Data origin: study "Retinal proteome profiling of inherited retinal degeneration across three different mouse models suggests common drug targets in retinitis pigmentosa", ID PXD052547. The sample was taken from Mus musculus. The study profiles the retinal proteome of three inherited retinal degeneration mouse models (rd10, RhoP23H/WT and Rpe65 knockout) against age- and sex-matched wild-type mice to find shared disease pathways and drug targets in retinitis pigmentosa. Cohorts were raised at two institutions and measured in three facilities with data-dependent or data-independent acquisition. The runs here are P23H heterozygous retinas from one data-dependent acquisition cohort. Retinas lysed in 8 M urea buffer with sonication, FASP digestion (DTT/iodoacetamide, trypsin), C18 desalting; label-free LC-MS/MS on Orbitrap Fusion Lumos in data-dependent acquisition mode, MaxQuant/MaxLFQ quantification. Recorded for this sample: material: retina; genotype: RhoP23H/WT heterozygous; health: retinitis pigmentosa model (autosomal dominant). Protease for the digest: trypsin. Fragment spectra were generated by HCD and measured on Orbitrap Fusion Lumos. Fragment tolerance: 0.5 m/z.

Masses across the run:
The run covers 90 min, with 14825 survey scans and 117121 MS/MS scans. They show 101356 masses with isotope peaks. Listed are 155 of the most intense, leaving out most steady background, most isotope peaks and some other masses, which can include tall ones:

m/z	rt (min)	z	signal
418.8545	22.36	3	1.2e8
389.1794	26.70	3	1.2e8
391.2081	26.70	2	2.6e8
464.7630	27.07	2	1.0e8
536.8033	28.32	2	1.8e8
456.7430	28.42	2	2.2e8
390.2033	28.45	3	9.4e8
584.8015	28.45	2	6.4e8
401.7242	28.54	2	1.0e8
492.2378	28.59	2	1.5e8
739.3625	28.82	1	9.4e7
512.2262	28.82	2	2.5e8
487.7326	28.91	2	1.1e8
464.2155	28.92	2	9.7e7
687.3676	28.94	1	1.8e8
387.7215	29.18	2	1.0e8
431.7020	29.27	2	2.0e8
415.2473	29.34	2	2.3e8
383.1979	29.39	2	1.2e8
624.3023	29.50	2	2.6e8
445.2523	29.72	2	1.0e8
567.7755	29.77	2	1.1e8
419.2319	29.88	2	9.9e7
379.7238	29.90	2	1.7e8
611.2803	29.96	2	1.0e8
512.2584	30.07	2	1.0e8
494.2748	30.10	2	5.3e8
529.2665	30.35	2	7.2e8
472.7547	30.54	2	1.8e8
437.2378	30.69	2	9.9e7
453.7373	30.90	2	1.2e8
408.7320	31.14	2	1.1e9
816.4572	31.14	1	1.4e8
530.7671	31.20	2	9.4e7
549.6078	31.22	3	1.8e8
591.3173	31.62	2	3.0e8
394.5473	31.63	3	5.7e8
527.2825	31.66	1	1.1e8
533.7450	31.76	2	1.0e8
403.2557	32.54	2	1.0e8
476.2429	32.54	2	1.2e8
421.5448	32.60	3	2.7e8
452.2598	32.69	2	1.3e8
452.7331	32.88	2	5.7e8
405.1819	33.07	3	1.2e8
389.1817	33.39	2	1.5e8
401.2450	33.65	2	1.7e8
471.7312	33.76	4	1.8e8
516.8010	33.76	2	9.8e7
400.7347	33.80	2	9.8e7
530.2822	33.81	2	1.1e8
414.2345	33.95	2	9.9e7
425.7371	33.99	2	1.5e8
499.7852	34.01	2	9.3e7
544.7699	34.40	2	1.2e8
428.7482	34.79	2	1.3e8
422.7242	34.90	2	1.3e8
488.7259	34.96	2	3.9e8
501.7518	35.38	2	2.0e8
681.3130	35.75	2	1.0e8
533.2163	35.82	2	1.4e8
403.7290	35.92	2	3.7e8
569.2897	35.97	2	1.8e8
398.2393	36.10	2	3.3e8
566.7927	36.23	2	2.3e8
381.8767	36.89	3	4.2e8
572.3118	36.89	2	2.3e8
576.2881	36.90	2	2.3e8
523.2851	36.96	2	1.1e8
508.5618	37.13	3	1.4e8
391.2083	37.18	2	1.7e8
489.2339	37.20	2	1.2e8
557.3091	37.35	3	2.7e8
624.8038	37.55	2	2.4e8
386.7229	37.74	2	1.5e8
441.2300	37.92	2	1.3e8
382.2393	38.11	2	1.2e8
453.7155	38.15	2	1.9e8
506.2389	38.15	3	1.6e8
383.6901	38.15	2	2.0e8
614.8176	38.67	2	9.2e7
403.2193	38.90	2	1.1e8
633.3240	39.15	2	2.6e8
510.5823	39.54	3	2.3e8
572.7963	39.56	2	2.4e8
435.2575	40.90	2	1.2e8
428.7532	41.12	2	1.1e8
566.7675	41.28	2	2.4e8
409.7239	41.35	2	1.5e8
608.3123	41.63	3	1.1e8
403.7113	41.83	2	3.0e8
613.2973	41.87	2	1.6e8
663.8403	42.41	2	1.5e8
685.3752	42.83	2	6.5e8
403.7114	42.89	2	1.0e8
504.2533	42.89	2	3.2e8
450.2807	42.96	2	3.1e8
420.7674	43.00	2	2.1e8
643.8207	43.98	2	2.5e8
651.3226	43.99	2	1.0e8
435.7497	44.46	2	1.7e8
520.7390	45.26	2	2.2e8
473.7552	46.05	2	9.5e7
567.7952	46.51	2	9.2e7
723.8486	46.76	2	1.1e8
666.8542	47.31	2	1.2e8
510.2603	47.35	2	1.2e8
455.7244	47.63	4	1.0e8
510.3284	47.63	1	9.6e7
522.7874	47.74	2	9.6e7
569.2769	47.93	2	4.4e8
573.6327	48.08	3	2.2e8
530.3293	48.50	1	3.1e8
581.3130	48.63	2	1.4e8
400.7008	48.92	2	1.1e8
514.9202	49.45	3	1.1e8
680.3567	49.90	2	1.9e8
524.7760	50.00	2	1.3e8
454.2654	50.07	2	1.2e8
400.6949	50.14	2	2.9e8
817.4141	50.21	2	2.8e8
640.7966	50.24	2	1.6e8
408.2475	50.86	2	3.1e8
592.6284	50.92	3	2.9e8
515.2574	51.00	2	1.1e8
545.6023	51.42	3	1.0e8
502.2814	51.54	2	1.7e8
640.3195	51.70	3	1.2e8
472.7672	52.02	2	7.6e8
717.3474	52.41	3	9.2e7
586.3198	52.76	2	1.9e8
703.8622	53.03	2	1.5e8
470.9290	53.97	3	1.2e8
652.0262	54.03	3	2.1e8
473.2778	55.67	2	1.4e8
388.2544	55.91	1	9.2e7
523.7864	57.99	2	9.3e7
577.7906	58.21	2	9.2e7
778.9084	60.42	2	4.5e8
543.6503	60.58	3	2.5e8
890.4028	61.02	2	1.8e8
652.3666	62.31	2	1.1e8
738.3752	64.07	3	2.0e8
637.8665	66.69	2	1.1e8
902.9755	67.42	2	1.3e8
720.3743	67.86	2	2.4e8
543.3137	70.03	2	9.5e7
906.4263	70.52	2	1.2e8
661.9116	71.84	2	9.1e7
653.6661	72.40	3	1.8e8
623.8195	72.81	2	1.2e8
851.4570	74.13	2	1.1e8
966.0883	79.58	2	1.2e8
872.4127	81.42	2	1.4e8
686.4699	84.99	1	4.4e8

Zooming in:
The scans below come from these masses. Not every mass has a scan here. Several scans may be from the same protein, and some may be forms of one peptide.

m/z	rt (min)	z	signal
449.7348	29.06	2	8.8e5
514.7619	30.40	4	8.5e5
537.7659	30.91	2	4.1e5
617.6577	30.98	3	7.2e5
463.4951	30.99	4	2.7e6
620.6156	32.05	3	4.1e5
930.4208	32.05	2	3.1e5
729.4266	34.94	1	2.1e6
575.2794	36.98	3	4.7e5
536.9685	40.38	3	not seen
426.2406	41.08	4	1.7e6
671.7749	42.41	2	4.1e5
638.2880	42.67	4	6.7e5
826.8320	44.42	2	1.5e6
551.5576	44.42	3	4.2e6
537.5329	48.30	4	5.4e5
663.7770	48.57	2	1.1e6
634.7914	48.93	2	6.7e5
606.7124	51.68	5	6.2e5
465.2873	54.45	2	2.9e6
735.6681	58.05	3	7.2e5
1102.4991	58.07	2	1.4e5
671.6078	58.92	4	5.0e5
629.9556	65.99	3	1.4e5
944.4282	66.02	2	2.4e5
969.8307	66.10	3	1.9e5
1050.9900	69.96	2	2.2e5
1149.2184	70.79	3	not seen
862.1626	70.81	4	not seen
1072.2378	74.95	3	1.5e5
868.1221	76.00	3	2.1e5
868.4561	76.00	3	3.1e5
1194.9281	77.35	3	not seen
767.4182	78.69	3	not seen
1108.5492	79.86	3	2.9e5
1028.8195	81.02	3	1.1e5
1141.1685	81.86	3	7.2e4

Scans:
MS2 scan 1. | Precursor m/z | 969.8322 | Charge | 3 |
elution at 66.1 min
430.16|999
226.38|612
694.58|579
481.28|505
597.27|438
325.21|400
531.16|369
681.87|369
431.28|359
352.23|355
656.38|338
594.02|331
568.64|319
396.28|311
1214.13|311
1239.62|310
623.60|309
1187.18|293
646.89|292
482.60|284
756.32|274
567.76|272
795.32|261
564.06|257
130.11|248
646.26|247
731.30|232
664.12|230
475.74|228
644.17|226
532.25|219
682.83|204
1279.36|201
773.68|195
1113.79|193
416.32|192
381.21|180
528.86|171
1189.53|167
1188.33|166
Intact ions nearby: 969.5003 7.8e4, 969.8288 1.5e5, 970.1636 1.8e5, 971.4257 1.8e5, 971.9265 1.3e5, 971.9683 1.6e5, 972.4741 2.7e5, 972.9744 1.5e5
Fragment annotation: y4 at 430.16, y5 +T at 531.16, y6 +Y at 694.58, y7²⁺ +H at 416.32, y10²⁺ +LEI at 594.02, y20²⁺ at 1113.79, y22²⁺ +SL at 1214.13, b3 +VDH at 352.23, b4 +E at 481.28, b7 +SLN at 795.32, b11²⁺ at 597.27, b12²⁺ +V at 646.26, b13²⁺ +A at 681.87, y1-NH3 at 130.11, y4+i at 431.28
Proposed sequence: VDHESLNATPQVAMQVLEIHYTPSVK with an M+1 precursor
Confidence in the match: fair

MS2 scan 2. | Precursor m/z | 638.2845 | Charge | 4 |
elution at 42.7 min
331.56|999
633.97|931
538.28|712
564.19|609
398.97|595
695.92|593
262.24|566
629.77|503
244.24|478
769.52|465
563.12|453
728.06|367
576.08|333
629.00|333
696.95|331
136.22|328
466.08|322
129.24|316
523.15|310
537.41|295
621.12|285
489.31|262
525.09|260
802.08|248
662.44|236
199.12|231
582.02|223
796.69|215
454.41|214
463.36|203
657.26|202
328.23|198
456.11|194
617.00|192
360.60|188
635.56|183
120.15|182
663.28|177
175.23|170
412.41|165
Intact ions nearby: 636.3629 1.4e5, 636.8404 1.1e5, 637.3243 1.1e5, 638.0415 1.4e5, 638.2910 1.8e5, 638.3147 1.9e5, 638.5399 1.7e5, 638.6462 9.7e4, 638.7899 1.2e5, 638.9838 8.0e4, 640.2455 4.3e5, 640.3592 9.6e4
Fragment annotation: y2 +PK at 244.24, y11²⁺ at 695.92, y12²⁺ +F at 769.52, y14³⁺ +TS at 576.08, b4 at 564.19, b7²⁺ +PYT at 463.36, imm. F at 120.15, imm. Y at 136.22
Proposed sequence: HHC(+57.02)EPYTSFC(+57.02)QEIYSHTKPK with an M+1 precursor
Confidence in the match: speculative
Not ruled out: HHC(+57.02)EPYTSFC(+57.02)Q(+0.98)EIYSHTKPK (speculative)

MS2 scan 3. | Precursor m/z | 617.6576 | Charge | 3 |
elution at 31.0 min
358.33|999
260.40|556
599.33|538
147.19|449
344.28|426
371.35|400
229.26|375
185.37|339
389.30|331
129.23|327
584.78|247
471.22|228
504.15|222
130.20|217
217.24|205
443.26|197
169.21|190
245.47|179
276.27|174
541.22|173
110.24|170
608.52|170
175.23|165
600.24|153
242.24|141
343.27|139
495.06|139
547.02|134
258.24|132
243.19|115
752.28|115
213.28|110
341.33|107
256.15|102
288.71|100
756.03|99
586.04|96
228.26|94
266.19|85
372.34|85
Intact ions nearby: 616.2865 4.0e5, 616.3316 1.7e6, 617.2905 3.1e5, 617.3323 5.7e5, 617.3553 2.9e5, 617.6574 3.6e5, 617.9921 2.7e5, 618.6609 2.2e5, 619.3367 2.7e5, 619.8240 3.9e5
Fragment annotation: y1 +K at 147.19, y2 +E at 276.27, y3 +L at 389.30, y6 +AEY at 752.28, y8²⁺ +VH at 495.06, y12²⁺ at 756.03, b2 +VL at 213.28, b3 +Q at 341.33, b7³⁺ at 288.71, b10²⁺ +VHA at 586.04, y1-H2O at 129.23, y2-H2O at 258.24, a2 at 185.37, imm. H at 110.24
Proposed sequence: VLQC(+57.02)HKPVHAEYLEK
Confidence in the match: firm

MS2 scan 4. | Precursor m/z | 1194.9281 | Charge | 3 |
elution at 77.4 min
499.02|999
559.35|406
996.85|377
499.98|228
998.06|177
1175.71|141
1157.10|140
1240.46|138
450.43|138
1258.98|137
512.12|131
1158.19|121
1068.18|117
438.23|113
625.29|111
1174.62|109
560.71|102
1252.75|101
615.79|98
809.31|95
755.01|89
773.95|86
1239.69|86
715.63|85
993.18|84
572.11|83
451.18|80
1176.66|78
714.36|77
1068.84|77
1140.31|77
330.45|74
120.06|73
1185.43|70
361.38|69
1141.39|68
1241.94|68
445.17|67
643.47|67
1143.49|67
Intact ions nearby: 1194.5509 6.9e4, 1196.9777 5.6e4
Fragment annotation: y5 at 559.35, y7 +GV at 715.63, y9²⁺ +PS at 450.43, y10 +P at 996.85, y10²⁺ at 499.02, y13 +TAA at 1239.69, b12 at 1175.71, b7-NH3 at 714.36, imm. F at 120.06, b12+i at 1176.66
Proposed sequence: LGC(+57.02)SPTN(+0.98)GNSSVPSLPDNNALFVTAAPPSGVPSSIR with an M+1 precursor
Confidence in the match: tentative
Not ruled out: LGC(+57.02)SPTNGN(+0.98)SSVPSLPDNNALFVTAAPPSGVPSSIR with an M+1 precursor (speculative)

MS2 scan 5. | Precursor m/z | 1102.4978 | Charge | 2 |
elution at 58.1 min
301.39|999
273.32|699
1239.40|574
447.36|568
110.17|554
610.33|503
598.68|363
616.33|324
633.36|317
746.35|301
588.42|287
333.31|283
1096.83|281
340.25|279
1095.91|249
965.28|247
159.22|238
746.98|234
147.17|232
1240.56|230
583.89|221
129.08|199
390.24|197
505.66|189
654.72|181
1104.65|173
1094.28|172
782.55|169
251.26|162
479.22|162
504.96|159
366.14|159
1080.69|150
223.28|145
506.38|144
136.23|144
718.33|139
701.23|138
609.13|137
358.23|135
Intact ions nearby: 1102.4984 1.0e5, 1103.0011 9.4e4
Fragment annotation: y1 +K at 147.17, y2 +W at 333.31, y3 +G at 390.24, y4 +G at 447.36, y5 +Y at 610.33, y9 at 965.28, y10 +D at 1080.69, b2 +HY at 301.39, b3 +G at 358.23, b5 +FQ at 633.36, b6 +L at 746.35, b10 at 1239.40, y1-H2O at 129.08, b3-H2O at 340.25, b5-NH3 at 616.33, a2 at 273.32, a6 at 718.33, imm. Y at 136.23, imm. W at 159.22, b10+i at 1240.56
Proposed sequence: HYGFQLYQSDPSGNYGGWK
Confidence in the match: firm

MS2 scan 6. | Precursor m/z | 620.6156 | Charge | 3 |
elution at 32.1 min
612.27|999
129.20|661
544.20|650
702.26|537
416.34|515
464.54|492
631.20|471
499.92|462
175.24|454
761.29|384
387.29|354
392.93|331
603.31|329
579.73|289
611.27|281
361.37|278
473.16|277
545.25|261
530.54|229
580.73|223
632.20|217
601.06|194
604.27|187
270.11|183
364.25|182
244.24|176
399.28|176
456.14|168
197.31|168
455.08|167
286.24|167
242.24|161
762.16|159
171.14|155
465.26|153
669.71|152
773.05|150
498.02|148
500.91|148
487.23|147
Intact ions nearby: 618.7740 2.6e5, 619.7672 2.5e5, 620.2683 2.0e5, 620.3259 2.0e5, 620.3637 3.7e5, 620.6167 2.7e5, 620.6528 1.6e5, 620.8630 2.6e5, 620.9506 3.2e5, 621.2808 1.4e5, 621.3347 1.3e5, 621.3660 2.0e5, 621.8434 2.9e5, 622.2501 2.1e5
Fragment annotation: y1 +R at 175.24, y4 +PGS at 416.34, y5 +A at 487.23, y6 +G at 544.20, y7 +S at 631.20, y8 +A at 702.26, y9²⁺ +A at 387.29, b5 at 601.06, b6 +C(+57.02) at 761.29, b8²⁺ +PS at 473.16, b11²⁺ +AAA at 579.73, b4-NH3 at 455.08, a1 at 129.20, y6+i at 545.25, y7+i at 632.20, b6+i at 762.16
Proposed sequence: RAEDEC(+57.02)PSAAAASGAPGSR
Confidence in the match: firm

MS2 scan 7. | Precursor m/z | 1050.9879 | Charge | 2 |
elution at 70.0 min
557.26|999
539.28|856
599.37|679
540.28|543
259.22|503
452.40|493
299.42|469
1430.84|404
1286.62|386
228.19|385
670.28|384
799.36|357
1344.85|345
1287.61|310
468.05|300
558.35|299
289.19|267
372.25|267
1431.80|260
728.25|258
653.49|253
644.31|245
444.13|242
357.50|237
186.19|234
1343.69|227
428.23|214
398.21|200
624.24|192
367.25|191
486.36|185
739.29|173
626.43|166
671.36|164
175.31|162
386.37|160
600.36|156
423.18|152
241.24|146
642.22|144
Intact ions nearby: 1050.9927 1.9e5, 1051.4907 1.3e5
Fragment annotation: y1 +R at 175.31, y2 +N at 289.19, y3 +Y at 452.40, y4 +F at 599.37, y5 +E at 728.25, y6 +A at 799.36, y10 at 1286.62, y11 +G at 1343.69, y12 +S at 1430.84, b2 +EE at 259.22, b3 +L at 372.25, b4 +N at 486.36, b5 +A at 557.26, b6 +I at 670.28, b2-H2O at 241.24, b5-H2O at 539.28, b6-NH3 at 653.49, b7-H2O at 739.29, a6 at 642.22, b5+i at 558.35, y4+i at 600.36, b6+i at 671.36, y10+i at 1287.61, y12+i at 1431.80
Proposed sequence: EELNAISGPNEFAEFYNR with an M+1 precursor
Confidence in the match: good

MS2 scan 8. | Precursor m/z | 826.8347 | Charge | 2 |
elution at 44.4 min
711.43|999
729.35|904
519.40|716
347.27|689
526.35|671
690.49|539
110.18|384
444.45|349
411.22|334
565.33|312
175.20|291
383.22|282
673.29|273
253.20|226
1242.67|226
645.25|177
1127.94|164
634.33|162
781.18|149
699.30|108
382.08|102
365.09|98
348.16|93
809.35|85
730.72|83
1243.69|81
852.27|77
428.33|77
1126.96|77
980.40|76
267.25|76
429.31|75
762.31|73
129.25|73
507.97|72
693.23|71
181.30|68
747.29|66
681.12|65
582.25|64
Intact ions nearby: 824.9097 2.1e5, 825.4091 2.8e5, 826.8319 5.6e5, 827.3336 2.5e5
Fragment annotation: y1 +R at 175.20, y3 +GD at 347.27, y5 +GD at 519.40, y6 +D at 634.33, y7 +F at 781.18, y8 +A at 852.27, y10 +GA at 980.40, y12 +DF at 1242.67, y13²⁺ +H at 690.49, b4 at 411.22, b5 +D at 526.35, b6 +F at 673.29, a4 at 383.22, a6 at 645.25, imm. H at 110.18, y12+i at 1243.69
Proposed sequence: SGEHDFGAAFDGDGDR
Confidence in the match: firm

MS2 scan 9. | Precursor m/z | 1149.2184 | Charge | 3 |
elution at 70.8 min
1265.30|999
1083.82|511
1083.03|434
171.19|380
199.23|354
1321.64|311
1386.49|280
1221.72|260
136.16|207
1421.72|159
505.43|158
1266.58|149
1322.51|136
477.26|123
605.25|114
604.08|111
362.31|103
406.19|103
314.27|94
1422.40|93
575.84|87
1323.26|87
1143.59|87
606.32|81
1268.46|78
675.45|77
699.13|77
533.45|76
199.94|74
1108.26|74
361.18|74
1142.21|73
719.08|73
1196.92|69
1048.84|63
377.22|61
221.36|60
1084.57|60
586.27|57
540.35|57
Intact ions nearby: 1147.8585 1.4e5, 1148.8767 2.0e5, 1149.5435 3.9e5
Fragment annotation: y3 +AMR at 377.22, y4 +Y at 540.35, y11²⁺ at 699.13, y21²⁺ at 1221.72, y22²⁺ +S at 1265.30, y23²⁺ +I at 1321.64, y24²⁺ +E at 1386.49, y25²⁺ +A at 1421.72, y30³⁺ at 1083.03, b2 +VV at 199.23, b3 +Y at 362.31, b6 +GGG at 533.45, b7 +A at 604.08, b8 +A at 675.45, b7-H2O at 586.27, a2 at 171.19, precursor-H2O³⁺ at 1143.59, imm. Y at 136.16
Proposed sequence: VVYGGGAAEISC(+57.02)ALAVSQ(+0.98)EADKC(+57.02)PTLEQYAMR
Confidence in the match: tentative
Not ruled out: VVYGGGAAEISC(+57.02)ALAVSQEADKC(+57.02)PTLEQ(+0.98)YAMR (speculative)

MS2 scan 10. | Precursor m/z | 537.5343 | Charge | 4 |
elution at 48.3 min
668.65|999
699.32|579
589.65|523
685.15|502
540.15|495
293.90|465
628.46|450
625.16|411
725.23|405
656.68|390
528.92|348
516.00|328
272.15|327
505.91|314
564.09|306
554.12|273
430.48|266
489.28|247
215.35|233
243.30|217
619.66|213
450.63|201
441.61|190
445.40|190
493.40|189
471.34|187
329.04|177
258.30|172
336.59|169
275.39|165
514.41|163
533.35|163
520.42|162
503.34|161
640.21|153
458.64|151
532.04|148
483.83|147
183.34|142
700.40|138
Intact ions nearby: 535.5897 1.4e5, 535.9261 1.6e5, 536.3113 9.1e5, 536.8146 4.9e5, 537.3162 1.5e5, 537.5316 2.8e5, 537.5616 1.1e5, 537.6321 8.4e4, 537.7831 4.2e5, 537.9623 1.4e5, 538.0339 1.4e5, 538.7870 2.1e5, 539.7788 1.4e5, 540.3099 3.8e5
Fragment annotation: y4 at 493.40, y9²⁺ at 540.15, y10²⁺ +V at 589.65, y12²⁺ +SA at 668.65, y13²⁺ +L at 725.23, y13³⁺ at 483.83, b4 at 489.28, b5²⁺ +P at 293.90, b6 +L at 699.32, b8²⁺ +LS at 450.63, b4-H2O at 471.34, y11²⁺ or y17³⁺ at 625.16, precursor-H2O⁴⁺ at 533.35, b6+i at 700.40
Proposed sequence: HHITPLLSAVYEGHVSC(+57.02)VK
Confidence in the match: firm

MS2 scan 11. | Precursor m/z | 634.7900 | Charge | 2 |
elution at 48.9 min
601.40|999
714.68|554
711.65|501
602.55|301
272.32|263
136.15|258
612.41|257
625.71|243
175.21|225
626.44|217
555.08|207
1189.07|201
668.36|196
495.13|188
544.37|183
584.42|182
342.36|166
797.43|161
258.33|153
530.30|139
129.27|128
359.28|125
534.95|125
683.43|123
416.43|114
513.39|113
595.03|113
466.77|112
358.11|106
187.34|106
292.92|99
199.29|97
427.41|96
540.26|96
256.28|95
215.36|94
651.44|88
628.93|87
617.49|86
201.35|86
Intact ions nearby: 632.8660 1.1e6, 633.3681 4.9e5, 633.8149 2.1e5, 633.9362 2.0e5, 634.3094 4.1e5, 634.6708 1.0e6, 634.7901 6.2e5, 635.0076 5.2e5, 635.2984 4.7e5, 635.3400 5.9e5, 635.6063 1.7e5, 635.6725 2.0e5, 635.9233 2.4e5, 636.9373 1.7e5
Fragment annotation: y1 +R at 175.21, y4 +YAM at 540.26, y5 +Q at 668.36, y6 +E at 797.43, y9²⁺ +PTL at 555.08, b2 +C(+57.02)P at 258.33, b3 +T at 359.28, b5 +LE at 601.40, y5-NH3 at 651.44, precursor-H2O²⁺ at 625.71, imm. Y at 136.15, b5+i at 602.55
Proposed sequence: C(+57.02)PTLEQYAMR
Confidence in the match: firm

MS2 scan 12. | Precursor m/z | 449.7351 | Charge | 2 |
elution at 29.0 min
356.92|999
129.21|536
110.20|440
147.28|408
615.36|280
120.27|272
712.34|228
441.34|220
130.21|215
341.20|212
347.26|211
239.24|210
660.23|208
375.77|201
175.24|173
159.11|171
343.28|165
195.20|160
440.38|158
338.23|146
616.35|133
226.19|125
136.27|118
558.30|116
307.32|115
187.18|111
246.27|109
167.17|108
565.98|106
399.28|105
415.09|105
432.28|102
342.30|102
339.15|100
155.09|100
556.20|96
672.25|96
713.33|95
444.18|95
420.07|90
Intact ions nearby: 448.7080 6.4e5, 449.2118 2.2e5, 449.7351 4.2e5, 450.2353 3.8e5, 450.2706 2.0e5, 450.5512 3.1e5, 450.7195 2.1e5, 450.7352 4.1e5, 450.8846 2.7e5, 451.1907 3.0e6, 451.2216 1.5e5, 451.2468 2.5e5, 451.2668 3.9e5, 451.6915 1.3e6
Fragment annotation: y1 +K at 147.28, y2 +V at 246.27, y3 +P at 343.28, y6 +AGS at 558.30, y7 +G at 615.36, y8 +P at 712.34, y8²⁺ at 356.92, b2 +GE at 187.18, b4 +PG at 341.20, b7 +AGS at 556.20, y1-H2O at 129.21, a2 at 159.11, y7+i at 616.35, y8+i at 713.33
Proposed sequence: GEPGAGSPVK
Confidence in the match: firm

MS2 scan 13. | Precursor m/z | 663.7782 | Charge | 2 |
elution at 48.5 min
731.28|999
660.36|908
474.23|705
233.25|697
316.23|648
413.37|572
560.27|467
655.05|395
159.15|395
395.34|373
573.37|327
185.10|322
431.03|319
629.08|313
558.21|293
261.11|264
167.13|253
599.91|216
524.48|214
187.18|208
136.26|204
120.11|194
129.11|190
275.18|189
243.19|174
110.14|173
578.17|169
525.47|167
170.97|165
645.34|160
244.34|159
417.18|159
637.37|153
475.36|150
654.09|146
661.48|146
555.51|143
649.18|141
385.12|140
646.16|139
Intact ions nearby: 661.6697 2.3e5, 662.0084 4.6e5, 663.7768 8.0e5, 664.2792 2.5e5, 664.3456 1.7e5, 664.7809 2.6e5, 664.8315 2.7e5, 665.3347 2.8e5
Fragment annotation: y2 +HC(+57.02) at 316.23, y3 +T at 417.18, y4 +G at 474.23, y5 +V at 573.37, y6 +S at 660.36, y7 +A at 731.28, b2 +EM at 261.11, b2-H2O at 243.19, b5-H2O at 578.17, b6-H2O at 649.18, a2 at 233.25, precursor-H2O²⁺ at 655.05, imm. H at 110.14, imm. F at 120.11, y4+i at 475.36, y6+i at 661.48
Proposed sequence: EMSTFASVGTHC(+57.02)
Confidence in the match: firm

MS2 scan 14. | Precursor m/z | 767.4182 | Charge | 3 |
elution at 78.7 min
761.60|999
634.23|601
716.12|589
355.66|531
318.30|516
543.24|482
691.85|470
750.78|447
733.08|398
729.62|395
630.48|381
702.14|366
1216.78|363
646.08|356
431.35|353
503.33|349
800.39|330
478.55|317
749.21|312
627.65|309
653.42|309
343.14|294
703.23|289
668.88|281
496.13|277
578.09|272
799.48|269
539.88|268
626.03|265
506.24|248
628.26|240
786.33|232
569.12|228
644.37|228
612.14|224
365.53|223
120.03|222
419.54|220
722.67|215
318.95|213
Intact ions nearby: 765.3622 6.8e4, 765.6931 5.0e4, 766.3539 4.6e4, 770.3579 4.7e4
Fragment annotation: y3 +GNK at 318.30, y4 +L at 431.35, y6 +QA at 630.48, y7 +V at 729.62, y7²⁺ at 365.53, y8 +A at 800.39, y12 at 1216.78, b9²⁺ at 478.55, b10²⁺ +E at 543.24, b14²⁺ at 750.78, b15²⁺ +A at 786.33, precursor-H2O³⁺ at 761.60
Proposed sequence: RISGLVTEVESLTDAVQALGNK
Confidence in the match: good

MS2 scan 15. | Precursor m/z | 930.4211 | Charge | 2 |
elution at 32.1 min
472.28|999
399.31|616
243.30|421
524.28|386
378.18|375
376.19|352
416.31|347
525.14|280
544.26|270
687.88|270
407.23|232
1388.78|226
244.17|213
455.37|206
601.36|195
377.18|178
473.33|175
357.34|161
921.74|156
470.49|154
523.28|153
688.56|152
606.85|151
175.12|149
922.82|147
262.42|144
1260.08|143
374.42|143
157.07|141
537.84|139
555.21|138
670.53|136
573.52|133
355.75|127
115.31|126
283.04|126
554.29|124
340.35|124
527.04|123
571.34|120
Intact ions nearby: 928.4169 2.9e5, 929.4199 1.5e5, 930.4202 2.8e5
The same neutral mass as scan 6, at another charge and at about the same time. The peaks in common include that scan's b5, y1, y4 and y6.
Fragment annotation: y1 +R at 175.12, y2 +S at 262.42, y4 +PG at 416.31, y6 +GA at 544.26, y15 at 1388.78, b3 +RAE at 357.34, b4 +D at 472.28, b5 +E at 601.36, y1-H2O at 157.07, y4-NH3 at 399.31, y9-H2O²⁺ at 378.18, b3-NH3 at 340.35, b4-NH3 at 455.37, a5 at 573.52, precursor-H2O²⁺ at 921.74, b4+i at 473.33
Proposed sequence: RAEDEC(+57.02)PSAAAASGAPGSR
Confidence in the match: good

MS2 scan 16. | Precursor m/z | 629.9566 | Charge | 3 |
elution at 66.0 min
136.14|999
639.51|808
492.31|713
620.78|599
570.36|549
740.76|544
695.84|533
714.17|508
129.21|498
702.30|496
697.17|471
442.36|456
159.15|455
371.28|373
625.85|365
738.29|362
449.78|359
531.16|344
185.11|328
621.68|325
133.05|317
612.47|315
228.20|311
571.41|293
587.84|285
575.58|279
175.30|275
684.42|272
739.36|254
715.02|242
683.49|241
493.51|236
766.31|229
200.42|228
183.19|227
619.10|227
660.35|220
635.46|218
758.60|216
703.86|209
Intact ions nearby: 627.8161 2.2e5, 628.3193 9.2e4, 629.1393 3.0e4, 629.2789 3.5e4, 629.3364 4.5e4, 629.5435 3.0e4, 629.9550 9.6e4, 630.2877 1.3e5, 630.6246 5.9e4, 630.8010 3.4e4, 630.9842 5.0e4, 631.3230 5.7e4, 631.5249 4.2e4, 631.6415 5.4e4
Fragment annotation: y1 +R at 175.30, y4 +GPY at 492.31, y5 +M(+15.99) at 639.51, y7²⁺ +C(+57.02)V at 449.78, y8²⁺ +Y at 531.16, y9²⁺ +L at 587.84, b2 +QV at 228.20, b6 at 714.17, y6 or y12²⁺ at 738.29, imm. Y at 136.14, imm. W at 159.15, y4+i at 493.51, b6+i at 715.02
Proposed sequence: QVWDNALYC(+57.02)VM(+15.99)GPYR
Confidence in the match: firm

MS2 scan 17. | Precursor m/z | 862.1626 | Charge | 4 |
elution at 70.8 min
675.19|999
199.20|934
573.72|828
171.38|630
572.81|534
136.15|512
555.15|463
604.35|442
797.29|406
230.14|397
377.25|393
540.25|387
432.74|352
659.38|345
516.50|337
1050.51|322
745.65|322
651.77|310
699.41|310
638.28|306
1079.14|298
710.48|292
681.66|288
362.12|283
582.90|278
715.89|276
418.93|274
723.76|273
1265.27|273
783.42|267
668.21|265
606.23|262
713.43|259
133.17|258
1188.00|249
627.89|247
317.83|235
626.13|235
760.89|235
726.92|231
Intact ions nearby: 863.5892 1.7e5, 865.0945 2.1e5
Fragment annotation: y3 +AMR at 377.25, y4 +Y at 540.25, y5 +Q at 668.21, y6 +E at 797.29, b2 +VV at 199.20, b3 +Y at 362.12, b7 at 604.35, b8 +A at 675.19, b12²⁺ at 582.90, b15²⁺ +ALA at 710.48, imm. Y at 136.15
Proposed sequence: VVYGGGAAEISC(+57.02)ALAVSQEADKC(+57.02)PTLEQYAMR with an M+1 precursor
Confidence in the match: fair

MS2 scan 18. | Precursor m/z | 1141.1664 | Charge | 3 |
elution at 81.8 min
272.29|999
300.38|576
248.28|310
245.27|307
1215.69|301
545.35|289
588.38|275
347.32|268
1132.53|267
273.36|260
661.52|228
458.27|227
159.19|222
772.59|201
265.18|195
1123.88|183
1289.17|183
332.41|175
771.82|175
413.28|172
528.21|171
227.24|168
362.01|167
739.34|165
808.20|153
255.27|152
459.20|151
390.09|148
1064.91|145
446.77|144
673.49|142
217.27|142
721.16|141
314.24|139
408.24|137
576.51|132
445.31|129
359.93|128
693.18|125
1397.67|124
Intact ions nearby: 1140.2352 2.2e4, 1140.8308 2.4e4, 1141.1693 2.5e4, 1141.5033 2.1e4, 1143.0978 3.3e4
Fragment annotation: y4 at 458.27, y5 +S at 545.35, y6 +K at 673.49, y19³⁺ at 772.59, y20²⁺ +N(+0.98) at 1215.69, y21²⁺ +F at 1289.17, b2 +WI at 300.38, b3 +L at 413.28, b4 +D at 528.21, a2 at 272.29, imm. W at 159.19
Proposed sequence: WILDTDTFN(+0.98)EWMNEEDYEVSDDKSPVSR
Confidence in the match: speculative
Not ruled out: WILDTDTFNEWMN(+0.98)EEDYEVSDDKSPVSR (speculative)

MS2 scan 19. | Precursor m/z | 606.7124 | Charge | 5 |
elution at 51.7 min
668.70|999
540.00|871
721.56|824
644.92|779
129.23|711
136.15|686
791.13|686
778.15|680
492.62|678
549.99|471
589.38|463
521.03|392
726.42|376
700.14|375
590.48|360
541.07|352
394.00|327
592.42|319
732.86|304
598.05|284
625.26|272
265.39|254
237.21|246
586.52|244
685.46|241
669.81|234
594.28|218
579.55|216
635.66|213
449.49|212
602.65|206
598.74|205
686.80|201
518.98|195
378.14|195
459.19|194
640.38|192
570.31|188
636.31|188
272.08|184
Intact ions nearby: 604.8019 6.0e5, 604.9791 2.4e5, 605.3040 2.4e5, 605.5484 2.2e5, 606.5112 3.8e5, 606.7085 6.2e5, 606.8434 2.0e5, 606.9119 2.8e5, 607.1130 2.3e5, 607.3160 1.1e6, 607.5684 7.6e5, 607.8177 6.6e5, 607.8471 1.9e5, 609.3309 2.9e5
Fragment annotation: y5 at 592.42, y7²⁺ +GH at 394.00, y9²⁺ +YE at 540.00, y10²⁺ +V at 589.38, b12²⁺ at 635.66, b15²⁺ +TPL at 791.13, b2 or y1-H2O at 129.23, y17³⁺ or y11²⁺ at 625.26, imm. Y at 136.15
Proposed sequence: GADINAPDKHHITPLLSAVYEGHVSC(+57.02)VK with an M+1 precursor
Confidence in the match: tentative
Not ruled out: GADIN(+0.98)APDKHHITPLLSAVYEGHVSC(+57.02)VK (speculative)

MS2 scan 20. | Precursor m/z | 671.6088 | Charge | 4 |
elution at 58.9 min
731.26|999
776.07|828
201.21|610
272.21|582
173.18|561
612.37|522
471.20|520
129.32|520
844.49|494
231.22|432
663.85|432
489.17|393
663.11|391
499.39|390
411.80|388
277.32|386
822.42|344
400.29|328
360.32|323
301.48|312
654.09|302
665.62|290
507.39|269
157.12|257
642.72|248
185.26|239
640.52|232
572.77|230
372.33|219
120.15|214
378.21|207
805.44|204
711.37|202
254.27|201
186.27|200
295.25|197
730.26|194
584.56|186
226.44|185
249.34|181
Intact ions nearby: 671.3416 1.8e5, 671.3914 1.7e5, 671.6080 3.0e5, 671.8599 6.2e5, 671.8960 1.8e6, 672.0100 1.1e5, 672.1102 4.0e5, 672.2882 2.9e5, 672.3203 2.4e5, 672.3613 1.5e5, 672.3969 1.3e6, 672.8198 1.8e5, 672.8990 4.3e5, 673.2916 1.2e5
Fragment annotation: y7 at 822.42, y7²⁺ at 411.80, y20³⁺ at 776.07, b2 +LS at 201.21, b3 +A at 272.21, b10²⁺ at 499.39, y7-NH3 at 805.44, b3-H2O at 254.27, a2 at 173.18, imm. F at 120.15
Proposed sequence: LSASPQEVGKPYLESFQPNLHITK
Confidence in the match: good

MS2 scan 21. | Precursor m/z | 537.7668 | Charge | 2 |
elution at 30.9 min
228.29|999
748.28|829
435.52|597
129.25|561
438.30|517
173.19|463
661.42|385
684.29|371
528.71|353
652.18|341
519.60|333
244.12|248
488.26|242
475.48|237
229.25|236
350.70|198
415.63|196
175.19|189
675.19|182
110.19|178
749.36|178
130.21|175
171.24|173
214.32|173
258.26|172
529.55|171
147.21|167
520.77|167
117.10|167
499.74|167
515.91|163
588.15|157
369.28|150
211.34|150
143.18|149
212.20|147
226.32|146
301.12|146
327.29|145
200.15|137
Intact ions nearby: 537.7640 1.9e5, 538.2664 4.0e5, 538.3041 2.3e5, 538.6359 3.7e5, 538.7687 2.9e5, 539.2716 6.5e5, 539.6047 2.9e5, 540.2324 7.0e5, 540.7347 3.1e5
Fragment annotation: y1 +K at 147.21, y2 +P at 244.12, y6 at 684.29, b2 +QV at 228.29, b4-H2O at 488.26, a2 at 200.15, precursor-H2O²⁺ at 528.71, imm. H at 110.19
Proposed sequence: QVYDSHTPK
Confidence in the match: tentative
Not ruled out: VQVPNM(+15.99)QDK (speculative)

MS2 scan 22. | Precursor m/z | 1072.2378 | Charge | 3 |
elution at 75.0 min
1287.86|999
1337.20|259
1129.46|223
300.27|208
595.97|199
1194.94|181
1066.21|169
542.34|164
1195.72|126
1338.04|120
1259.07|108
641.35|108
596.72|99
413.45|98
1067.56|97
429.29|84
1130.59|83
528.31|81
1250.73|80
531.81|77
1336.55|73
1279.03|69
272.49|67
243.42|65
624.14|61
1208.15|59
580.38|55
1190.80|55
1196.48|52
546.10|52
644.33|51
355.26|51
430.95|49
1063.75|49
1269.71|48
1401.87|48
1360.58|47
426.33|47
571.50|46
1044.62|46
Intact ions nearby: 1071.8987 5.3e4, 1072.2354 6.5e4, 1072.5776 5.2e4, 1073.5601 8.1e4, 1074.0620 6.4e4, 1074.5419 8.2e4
Fragment annotation: y7²⁺ at 426.33, y10 +EPI at 1190.80, y10²⁺ at 595.97, y20²⁺ at 1129.46, y21²⁺ +M at 1194.94, y22²⁺ +Q at 1259.07, y23²⁺ +G at 1287.86, y24²⁺ +V at 1337.20, b3 +IGE at 300.27, b4 +L at 413.45, b5 +E at 542.34, b6 +V at 641.35, y5-H2O at 580.38, y9-NH3 at 1044.62
Proposed sequence: IGELEVGQMENISPGQ(+0.98)IIDEPIRPVNIPR
Confidence in the match: speculative
Not ruled out: IGELEVGQMEN(+0.98)ISPGQIIDEPIRPVNIPR (speculative); IGELEVGQ(+0.98)MENISPGQIIDEPIRPVNIPR (speculative); IGELEVGQMENISPGQIIDEPIRPVN(+0.98)IPR (speculative)

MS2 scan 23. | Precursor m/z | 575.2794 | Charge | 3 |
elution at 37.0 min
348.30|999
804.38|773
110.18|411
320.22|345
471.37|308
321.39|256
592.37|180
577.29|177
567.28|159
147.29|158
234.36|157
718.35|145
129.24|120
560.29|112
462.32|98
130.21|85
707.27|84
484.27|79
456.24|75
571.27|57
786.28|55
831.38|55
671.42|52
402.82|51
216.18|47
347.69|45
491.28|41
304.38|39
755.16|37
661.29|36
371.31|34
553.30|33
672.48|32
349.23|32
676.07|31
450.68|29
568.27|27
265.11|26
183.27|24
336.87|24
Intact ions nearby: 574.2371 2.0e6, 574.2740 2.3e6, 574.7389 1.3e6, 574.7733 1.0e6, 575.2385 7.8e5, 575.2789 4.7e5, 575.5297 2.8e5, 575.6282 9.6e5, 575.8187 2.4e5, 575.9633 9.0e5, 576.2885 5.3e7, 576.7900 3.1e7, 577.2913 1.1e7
Fragment annotation: y1 +K at 147.29, y3²⁺ +RQ at 216.18, y10²⁺ at 567.28, y1-H2O at 129.24, b5-H2O at 571.27
Proposed sequence: DPDFNQSNGSTKRQK with an M+2 precursor
Confidence in the match: tentative
Not ruled out: DPDFNQSN(+0.98)GSTKRQK with an M+1 precursor (speculative)

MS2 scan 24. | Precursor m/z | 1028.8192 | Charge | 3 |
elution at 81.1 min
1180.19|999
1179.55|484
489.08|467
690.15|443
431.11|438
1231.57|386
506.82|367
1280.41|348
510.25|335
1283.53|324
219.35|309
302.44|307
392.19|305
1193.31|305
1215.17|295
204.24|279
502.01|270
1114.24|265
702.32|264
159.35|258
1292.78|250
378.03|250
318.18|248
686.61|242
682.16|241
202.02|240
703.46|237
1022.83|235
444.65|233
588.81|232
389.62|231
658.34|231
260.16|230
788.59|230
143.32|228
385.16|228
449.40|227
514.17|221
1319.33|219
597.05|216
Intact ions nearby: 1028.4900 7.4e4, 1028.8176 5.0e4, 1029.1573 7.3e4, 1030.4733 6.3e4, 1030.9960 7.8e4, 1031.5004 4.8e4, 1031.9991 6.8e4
Fragment annotation: no ion series assigned
Proposed sequence: unidentified

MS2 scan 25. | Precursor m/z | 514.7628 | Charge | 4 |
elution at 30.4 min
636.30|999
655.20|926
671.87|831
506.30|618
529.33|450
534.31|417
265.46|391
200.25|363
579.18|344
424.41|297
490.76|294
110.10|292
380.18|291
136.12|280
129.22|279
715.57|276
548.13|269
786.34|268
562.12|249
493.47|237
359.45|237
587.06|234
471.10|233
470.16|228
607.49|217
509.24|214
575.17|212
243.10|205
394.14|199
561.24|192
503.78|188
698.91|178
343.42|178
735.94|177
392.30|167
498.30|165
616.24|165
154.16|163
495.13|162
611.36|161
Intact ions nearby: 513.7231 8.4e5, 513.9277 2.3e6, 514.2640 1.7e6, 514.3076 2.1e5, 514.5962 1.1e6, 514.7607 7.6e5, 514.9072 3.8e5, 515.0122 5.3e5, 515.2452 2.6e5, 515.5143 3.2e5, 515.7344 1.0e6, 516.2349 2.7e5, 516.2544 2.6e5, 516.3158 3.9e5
Fragment annotation: no ion series assigned
Proposed sequence: none found

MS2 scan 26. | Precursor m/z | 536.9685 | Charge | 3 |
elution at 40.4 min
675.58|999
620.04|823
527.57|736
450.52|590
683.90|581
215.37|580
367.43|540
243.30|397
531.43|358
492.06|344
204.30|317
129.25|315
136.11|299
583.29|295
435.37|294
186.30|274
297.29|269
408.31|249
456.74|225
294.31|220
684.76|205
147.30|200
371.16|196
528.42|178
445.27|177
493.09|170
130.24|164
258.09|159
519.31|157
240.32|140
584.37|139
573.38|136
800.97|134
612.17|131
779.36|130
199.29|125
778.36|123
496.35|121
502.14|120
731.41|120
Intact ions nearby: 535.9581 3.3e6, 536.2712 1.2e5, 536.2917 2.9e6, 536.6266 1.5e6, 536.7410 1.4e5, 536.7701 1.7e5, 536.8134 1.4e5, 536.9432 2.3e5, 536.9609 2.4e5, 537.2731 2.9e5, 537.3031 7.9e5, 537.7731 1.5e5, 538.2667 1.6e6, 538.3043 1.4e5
Fragment annotation: no ion series assigned
Proposed sequence: not identified

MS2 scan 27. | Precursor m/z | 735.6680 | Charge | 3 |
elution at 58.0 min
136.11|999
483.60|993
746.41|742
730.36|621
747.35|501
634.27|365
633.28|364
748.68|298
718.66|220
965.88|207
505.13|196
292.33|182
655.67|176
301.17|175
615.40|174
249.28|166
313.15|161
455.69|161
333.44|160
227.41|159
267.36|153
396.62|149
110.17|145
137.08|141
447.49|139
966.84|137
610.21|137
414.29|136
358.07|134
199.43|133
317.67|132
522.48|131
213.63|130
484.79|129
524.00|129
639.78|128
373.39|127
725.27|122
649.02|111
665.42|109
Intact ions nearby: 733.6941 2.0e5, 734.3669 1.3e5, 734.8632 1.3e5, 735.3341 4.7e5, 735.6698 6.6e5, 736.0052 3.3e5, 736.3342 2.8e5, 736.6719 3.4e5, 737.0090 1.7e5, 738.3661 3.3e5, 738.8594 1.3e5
Fragment annotation: y2 +WK at 333.44, y4 +GG at 447.49, y5 +Y at 610.21, y9²⁺ at 483.60, b2 +HY at 301.17, b3 +G at 358.07, b4 +F at 505.13, b5 +Q at 633.28, b6 +L at 746.41, b5-H2O at 615.40, imm. H at 110.17, imm. Y at 136.11
Proposed sequence: HYGFQLYQSDPSGNYGGWK with an M+1 precursor
Confidence in the match: tentative
Not ruled out: HYGFQLYQSDPSGN(+0.98)YGGWK (speculative)

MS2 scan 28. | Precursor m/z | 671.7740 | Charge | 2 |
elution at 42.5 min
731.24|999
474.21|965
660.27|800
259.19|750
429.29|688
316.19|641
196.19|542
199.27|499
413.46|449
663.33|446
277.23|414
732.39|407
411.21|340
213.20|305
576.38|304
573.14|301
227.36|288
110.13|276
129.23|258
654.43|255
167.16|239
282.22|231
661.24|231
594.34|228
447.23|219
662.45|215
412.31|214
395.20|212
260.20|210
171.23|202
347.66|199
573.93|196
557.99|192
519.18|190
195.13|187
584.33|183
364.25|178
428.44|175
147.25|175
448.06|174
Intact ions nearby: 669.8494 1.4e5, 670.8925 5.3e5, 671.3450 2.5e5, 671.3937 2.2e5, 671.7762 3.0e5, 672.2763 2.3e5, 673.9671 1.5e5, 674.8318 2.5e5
Compared with scan 13, this peptide measures about 15.99 Da heavier. Shared peaks include scan 13's y2, y4, y5, y6 and y7. Moved by the same mass: scan 13's b2 to 277.23.
Fragment annotation: y2 +HC(+57.02) at 316.19, y4 +GT at 474.21, y5 +V at 573.14, y6 +S at 660.27, y7 +A at 731.24, b2 +EM(+15.99) at 277.23, b3 +S at 364.25, b2-H2O at 259.19, b4-H2O at 447.23, b5-H2O at 594.34, a5 at 584.33, imm. H at 110.13, y6+i at 661.24, y7+i at 732.39
Proposed sequence: EM(+15.99)STFASVGTHC(+57.02)
Confidence in the match: firm

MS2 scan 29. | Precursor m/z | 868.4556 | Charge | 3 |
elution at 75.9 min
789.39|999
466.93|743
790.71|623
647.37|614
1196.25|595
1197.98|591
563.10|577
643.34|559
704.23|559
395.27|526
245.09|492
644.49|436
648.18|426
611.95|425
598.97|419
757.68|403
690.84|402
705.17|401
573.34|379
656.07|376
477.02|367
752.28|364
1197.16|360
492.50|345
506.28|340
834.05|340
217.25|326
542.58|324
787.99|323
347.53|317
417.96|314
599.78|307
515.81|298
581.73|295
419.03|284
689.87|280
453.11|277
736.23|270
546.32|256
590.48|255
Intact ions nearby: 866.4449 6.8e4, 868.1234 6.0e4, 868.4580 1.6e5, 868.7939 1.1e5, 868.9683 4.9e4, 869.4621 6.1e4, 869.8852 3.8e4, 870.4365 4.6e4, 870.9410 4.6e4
Fragment annotation: y7 at 789.39, y7²⁺ at 395.27, y10²⁺ +PFY at 598.97, y12²⁺ +AL at 690.84, y14²⁺ +PP at 787.99, b8²⁺ at 466.93, b13²⁺ at 704.23
Proposed sequence: Q(+0.98)NHPLPFPPPPALPFYPASVYPR
Confidence in the match: speculative
Not ruled out: QNHPLPFPPPPALPFYPASVYPR with an M+1 precursor (speculative); QN(+0.98)HPLPFPPPPALPFYPASVYPR (speculative)

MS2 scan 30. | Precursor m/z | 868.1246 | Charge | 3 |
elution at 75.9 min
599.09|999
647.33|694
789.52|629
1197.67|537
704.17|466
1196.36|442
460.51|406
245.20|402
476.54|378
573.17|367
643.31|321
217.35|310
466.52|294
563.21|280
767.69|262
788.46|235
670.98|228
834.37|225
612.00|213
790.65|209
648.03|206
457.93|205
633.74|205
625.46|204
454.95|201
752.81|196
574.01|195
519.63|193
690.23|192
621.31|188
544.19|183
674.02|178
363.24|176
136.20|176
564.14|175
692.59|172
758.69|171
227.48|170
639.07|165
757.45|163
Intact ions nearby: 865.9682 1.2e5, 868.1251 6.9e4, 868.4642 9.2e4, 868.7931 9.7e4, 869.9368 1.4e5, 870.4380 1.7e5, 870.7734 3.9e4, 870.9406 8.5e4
Fragment annotation: y5 at 621.31, y7 +PA at 789.52, y10 +PFY at 1196.36, y10²⁺ at 599.09, b7 at 834.37, b8²⁺ +P at 466.52, b10²⁺ +PP at 563.21, b11²⁺ +P at 612.00, b12²⁺ +A at 647.33, b13²⁺ +L at 704.17, b14²⁺ +P at 752.81, b3-NH3 at 363.24, b5-NH3 at 573.17, imm. Y at 136.20, y7+i at 790.65
Proposed sequence: QNHPLPFPPPPALPFYPASVYPR
Confidence in the match: firm

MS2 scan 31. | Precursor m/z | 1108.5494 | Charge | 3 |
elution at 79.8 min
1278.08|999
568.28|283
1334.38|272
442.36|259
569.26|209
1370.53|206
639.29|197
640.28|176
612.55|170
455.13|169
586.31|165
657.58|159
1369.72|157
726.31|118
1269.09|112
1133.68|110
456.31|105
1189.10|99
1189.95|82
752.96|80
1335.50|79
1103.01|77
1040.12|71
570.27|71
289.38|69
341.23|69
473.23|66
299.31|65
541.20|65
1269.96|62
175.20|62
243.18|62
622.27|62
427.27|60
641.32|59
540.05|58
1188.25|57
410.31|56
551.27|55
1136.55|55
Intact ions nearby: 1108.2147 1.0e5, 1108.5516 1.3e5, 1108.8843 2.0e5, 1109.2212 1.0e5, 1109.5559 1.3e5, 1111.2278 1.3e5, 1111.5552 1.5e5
Fragment annotation: y1 +R at 175.20, y4 +PAV at 442.36, y6 +GL at 612.55, y20²⁺ at 1133.68, y22²⁺ +C(+57.02)Q at 1278.08, y23²⁺ +I at 1334.38, y24²⁺ +A at 1369.72, b5 at 473.23, b6 +L at 586.31, b7 +A at 657.58, b4-H2O at 341.23, b5-H2O at 455.13, b6-H2O at 568.28, b7-H2O at 639.29, y22-H2O²⁺ or y22-NH3²⁺ at 1269.09, precursor-H2O³⁺ at 1103.01
Proposed sequence: ETGANLAIC(+57.02)QWGFDDEANHLLLQN(+0.98)GLPAVR
Confidence in the match: speculative
Not ruled out: ETGANLAIC(+57.02)QWGFDDEAN(+0.98)HLLLQNGLPAVR (speculative); ETGANLAIC(+57.02)QWGFDDEANHLLLQ(+0.98)NGLPAVR (speculative); ETGANLAIC(+57.02)Q(+0.98)WGFDDEANHLLLQNGLPAVR (speculative)

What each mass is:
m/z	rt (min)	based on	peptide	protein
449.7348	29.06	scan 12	GEPGAGSPVK	Oplah
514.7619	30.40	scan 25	unknown	-
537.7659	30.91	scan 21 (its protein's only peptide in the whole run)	QVYDSHTPK (uncertain)	Trpm3 (or a close relative), if the peptide is right (rests on one peptide)
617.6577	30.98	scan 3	VLQC(+57.02)HKPVHAEYLEK	Nudt4 (or a close relative)
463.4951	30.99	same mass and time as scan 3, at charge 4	VLQC(+57.02)HKPVHAEYLEK	Nudt4 (or a close relative)
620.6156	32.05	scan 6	RAEDEC(+57.02)PSAAAASGAPGSR	Pawr
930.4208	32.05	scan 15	RAEDEC(+57.02)PSAAAASGAPGSR	Pawr
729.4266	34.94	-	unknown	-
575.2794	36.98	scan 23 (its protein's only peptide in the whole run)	DPDFNQSNGSTKRQK with an M+2 precursor (uncertain)	Usp48, if the peptide is right (rests on one peptide)
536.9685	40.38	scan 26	unknown	-
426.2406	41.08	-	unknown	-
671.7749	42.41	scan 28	EM(+15.99)STFASVGTHC(+57.02)	Gpr37
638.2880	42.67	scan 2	HHC(+57.02)EPYTSFC(+57.02)QEIYSHTKPK with an M+1 precursor (only a guess)	Apoo, if the peptide is right
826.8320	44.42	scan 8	SGEHDFGAAFDGDGDR	Pgm1
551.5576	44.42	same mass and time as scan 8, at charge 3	SGEHDFGAAFDGDGDR	Pgm1
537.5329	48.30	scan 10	HHITPLLSAVYEGHVSC(+57.02)VK	Mtpn
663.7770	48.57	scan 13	EMSTFASVGTHC(+57.02)	Gpr37
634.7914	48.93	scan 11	C(+57.02)PTLEQYAMR	Cct5
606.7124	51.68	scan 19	GADINAPDKHHITPLLSAVYEGHVSC(+57.02)VK with an M+1 precursor (uncertain)	Mtpn, if the peptide is right
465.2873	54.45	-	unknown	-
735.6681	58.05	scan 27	HYGFQLYQSDPSGNYGGWK with an M+1 precursor (uncertain)	Psma4
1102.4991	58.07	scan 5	HYGFQLYQSDPSGNYGGWK	Psma4
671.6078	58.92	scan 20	LSASPQEVGKPYLESFQPNLHITK	Rtn4
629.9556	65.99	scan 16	QVWDNALYC(+57.02)VM(+15.99)GPYR	Sv2b
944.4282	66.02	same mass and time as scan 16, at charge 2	QVWDNALYC(+57.02)VM(+15.99)GPYR	Sv2b
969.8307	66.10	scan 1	VDHESLNATPQVAMQVLEIHYTPSVK with an M+1 precursor (uncertain)	Cadm2, if the peptide is right
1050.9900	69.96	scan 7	EELNAISGPNEFAEFYNR with an M+1 precursor	Sf3a3
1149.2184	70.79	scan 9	VVYGGGAAEISC(+57.02)ALAVSQ(+0.98)EADKC(+57.02)PTLEQYAMR (uncertain)	Cct5, if the peptide is right
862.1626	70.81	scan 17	VVYGGGAAEISC(+57.02)ALAVSQEADKC(+57.02)PTLEQYAMR with an M+1 precursor (uncertain)	Cct5, if the peptide is right
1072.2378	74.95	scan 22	IGELEVGQMENISPGQ(+0.98)IIDEPIRPVNIPR (only a guess)	Myo5a, if the peptide is right
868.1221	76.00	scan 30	QNHPLPFPPPPALPFYPASVYPR	FAM120A
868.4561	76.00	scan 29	Q(+0.98)NHPLPFPPPPALPFYPASVYPR (modification uncertain)	FAM120A
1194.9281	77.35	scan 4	LGC(+57.02)SPTN(+0.98)GNSSVPSLPDNNALFVTAAPPSGVPSSIR with an M+1 precursor (only a guess)	Nudt4, if the peptide is right
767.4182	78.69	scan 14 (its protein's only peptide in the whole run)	RISGLVTEVESLTDAVQALGNK	Ikbip (rests on one peptide)
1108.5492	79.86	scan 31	ETGANLAIC(+57.02)QWGFDDEANHLLLQN(+0.98)GLPAVR (only a guess)	Cct5, if the peptide is right
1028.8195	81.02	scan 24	unknown	-
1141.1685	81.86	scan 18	WILDTDTFN(+0.98)EWMNEEDYEVSDDKSPVSR (only a guess)	Smarcc2, if the peptide is right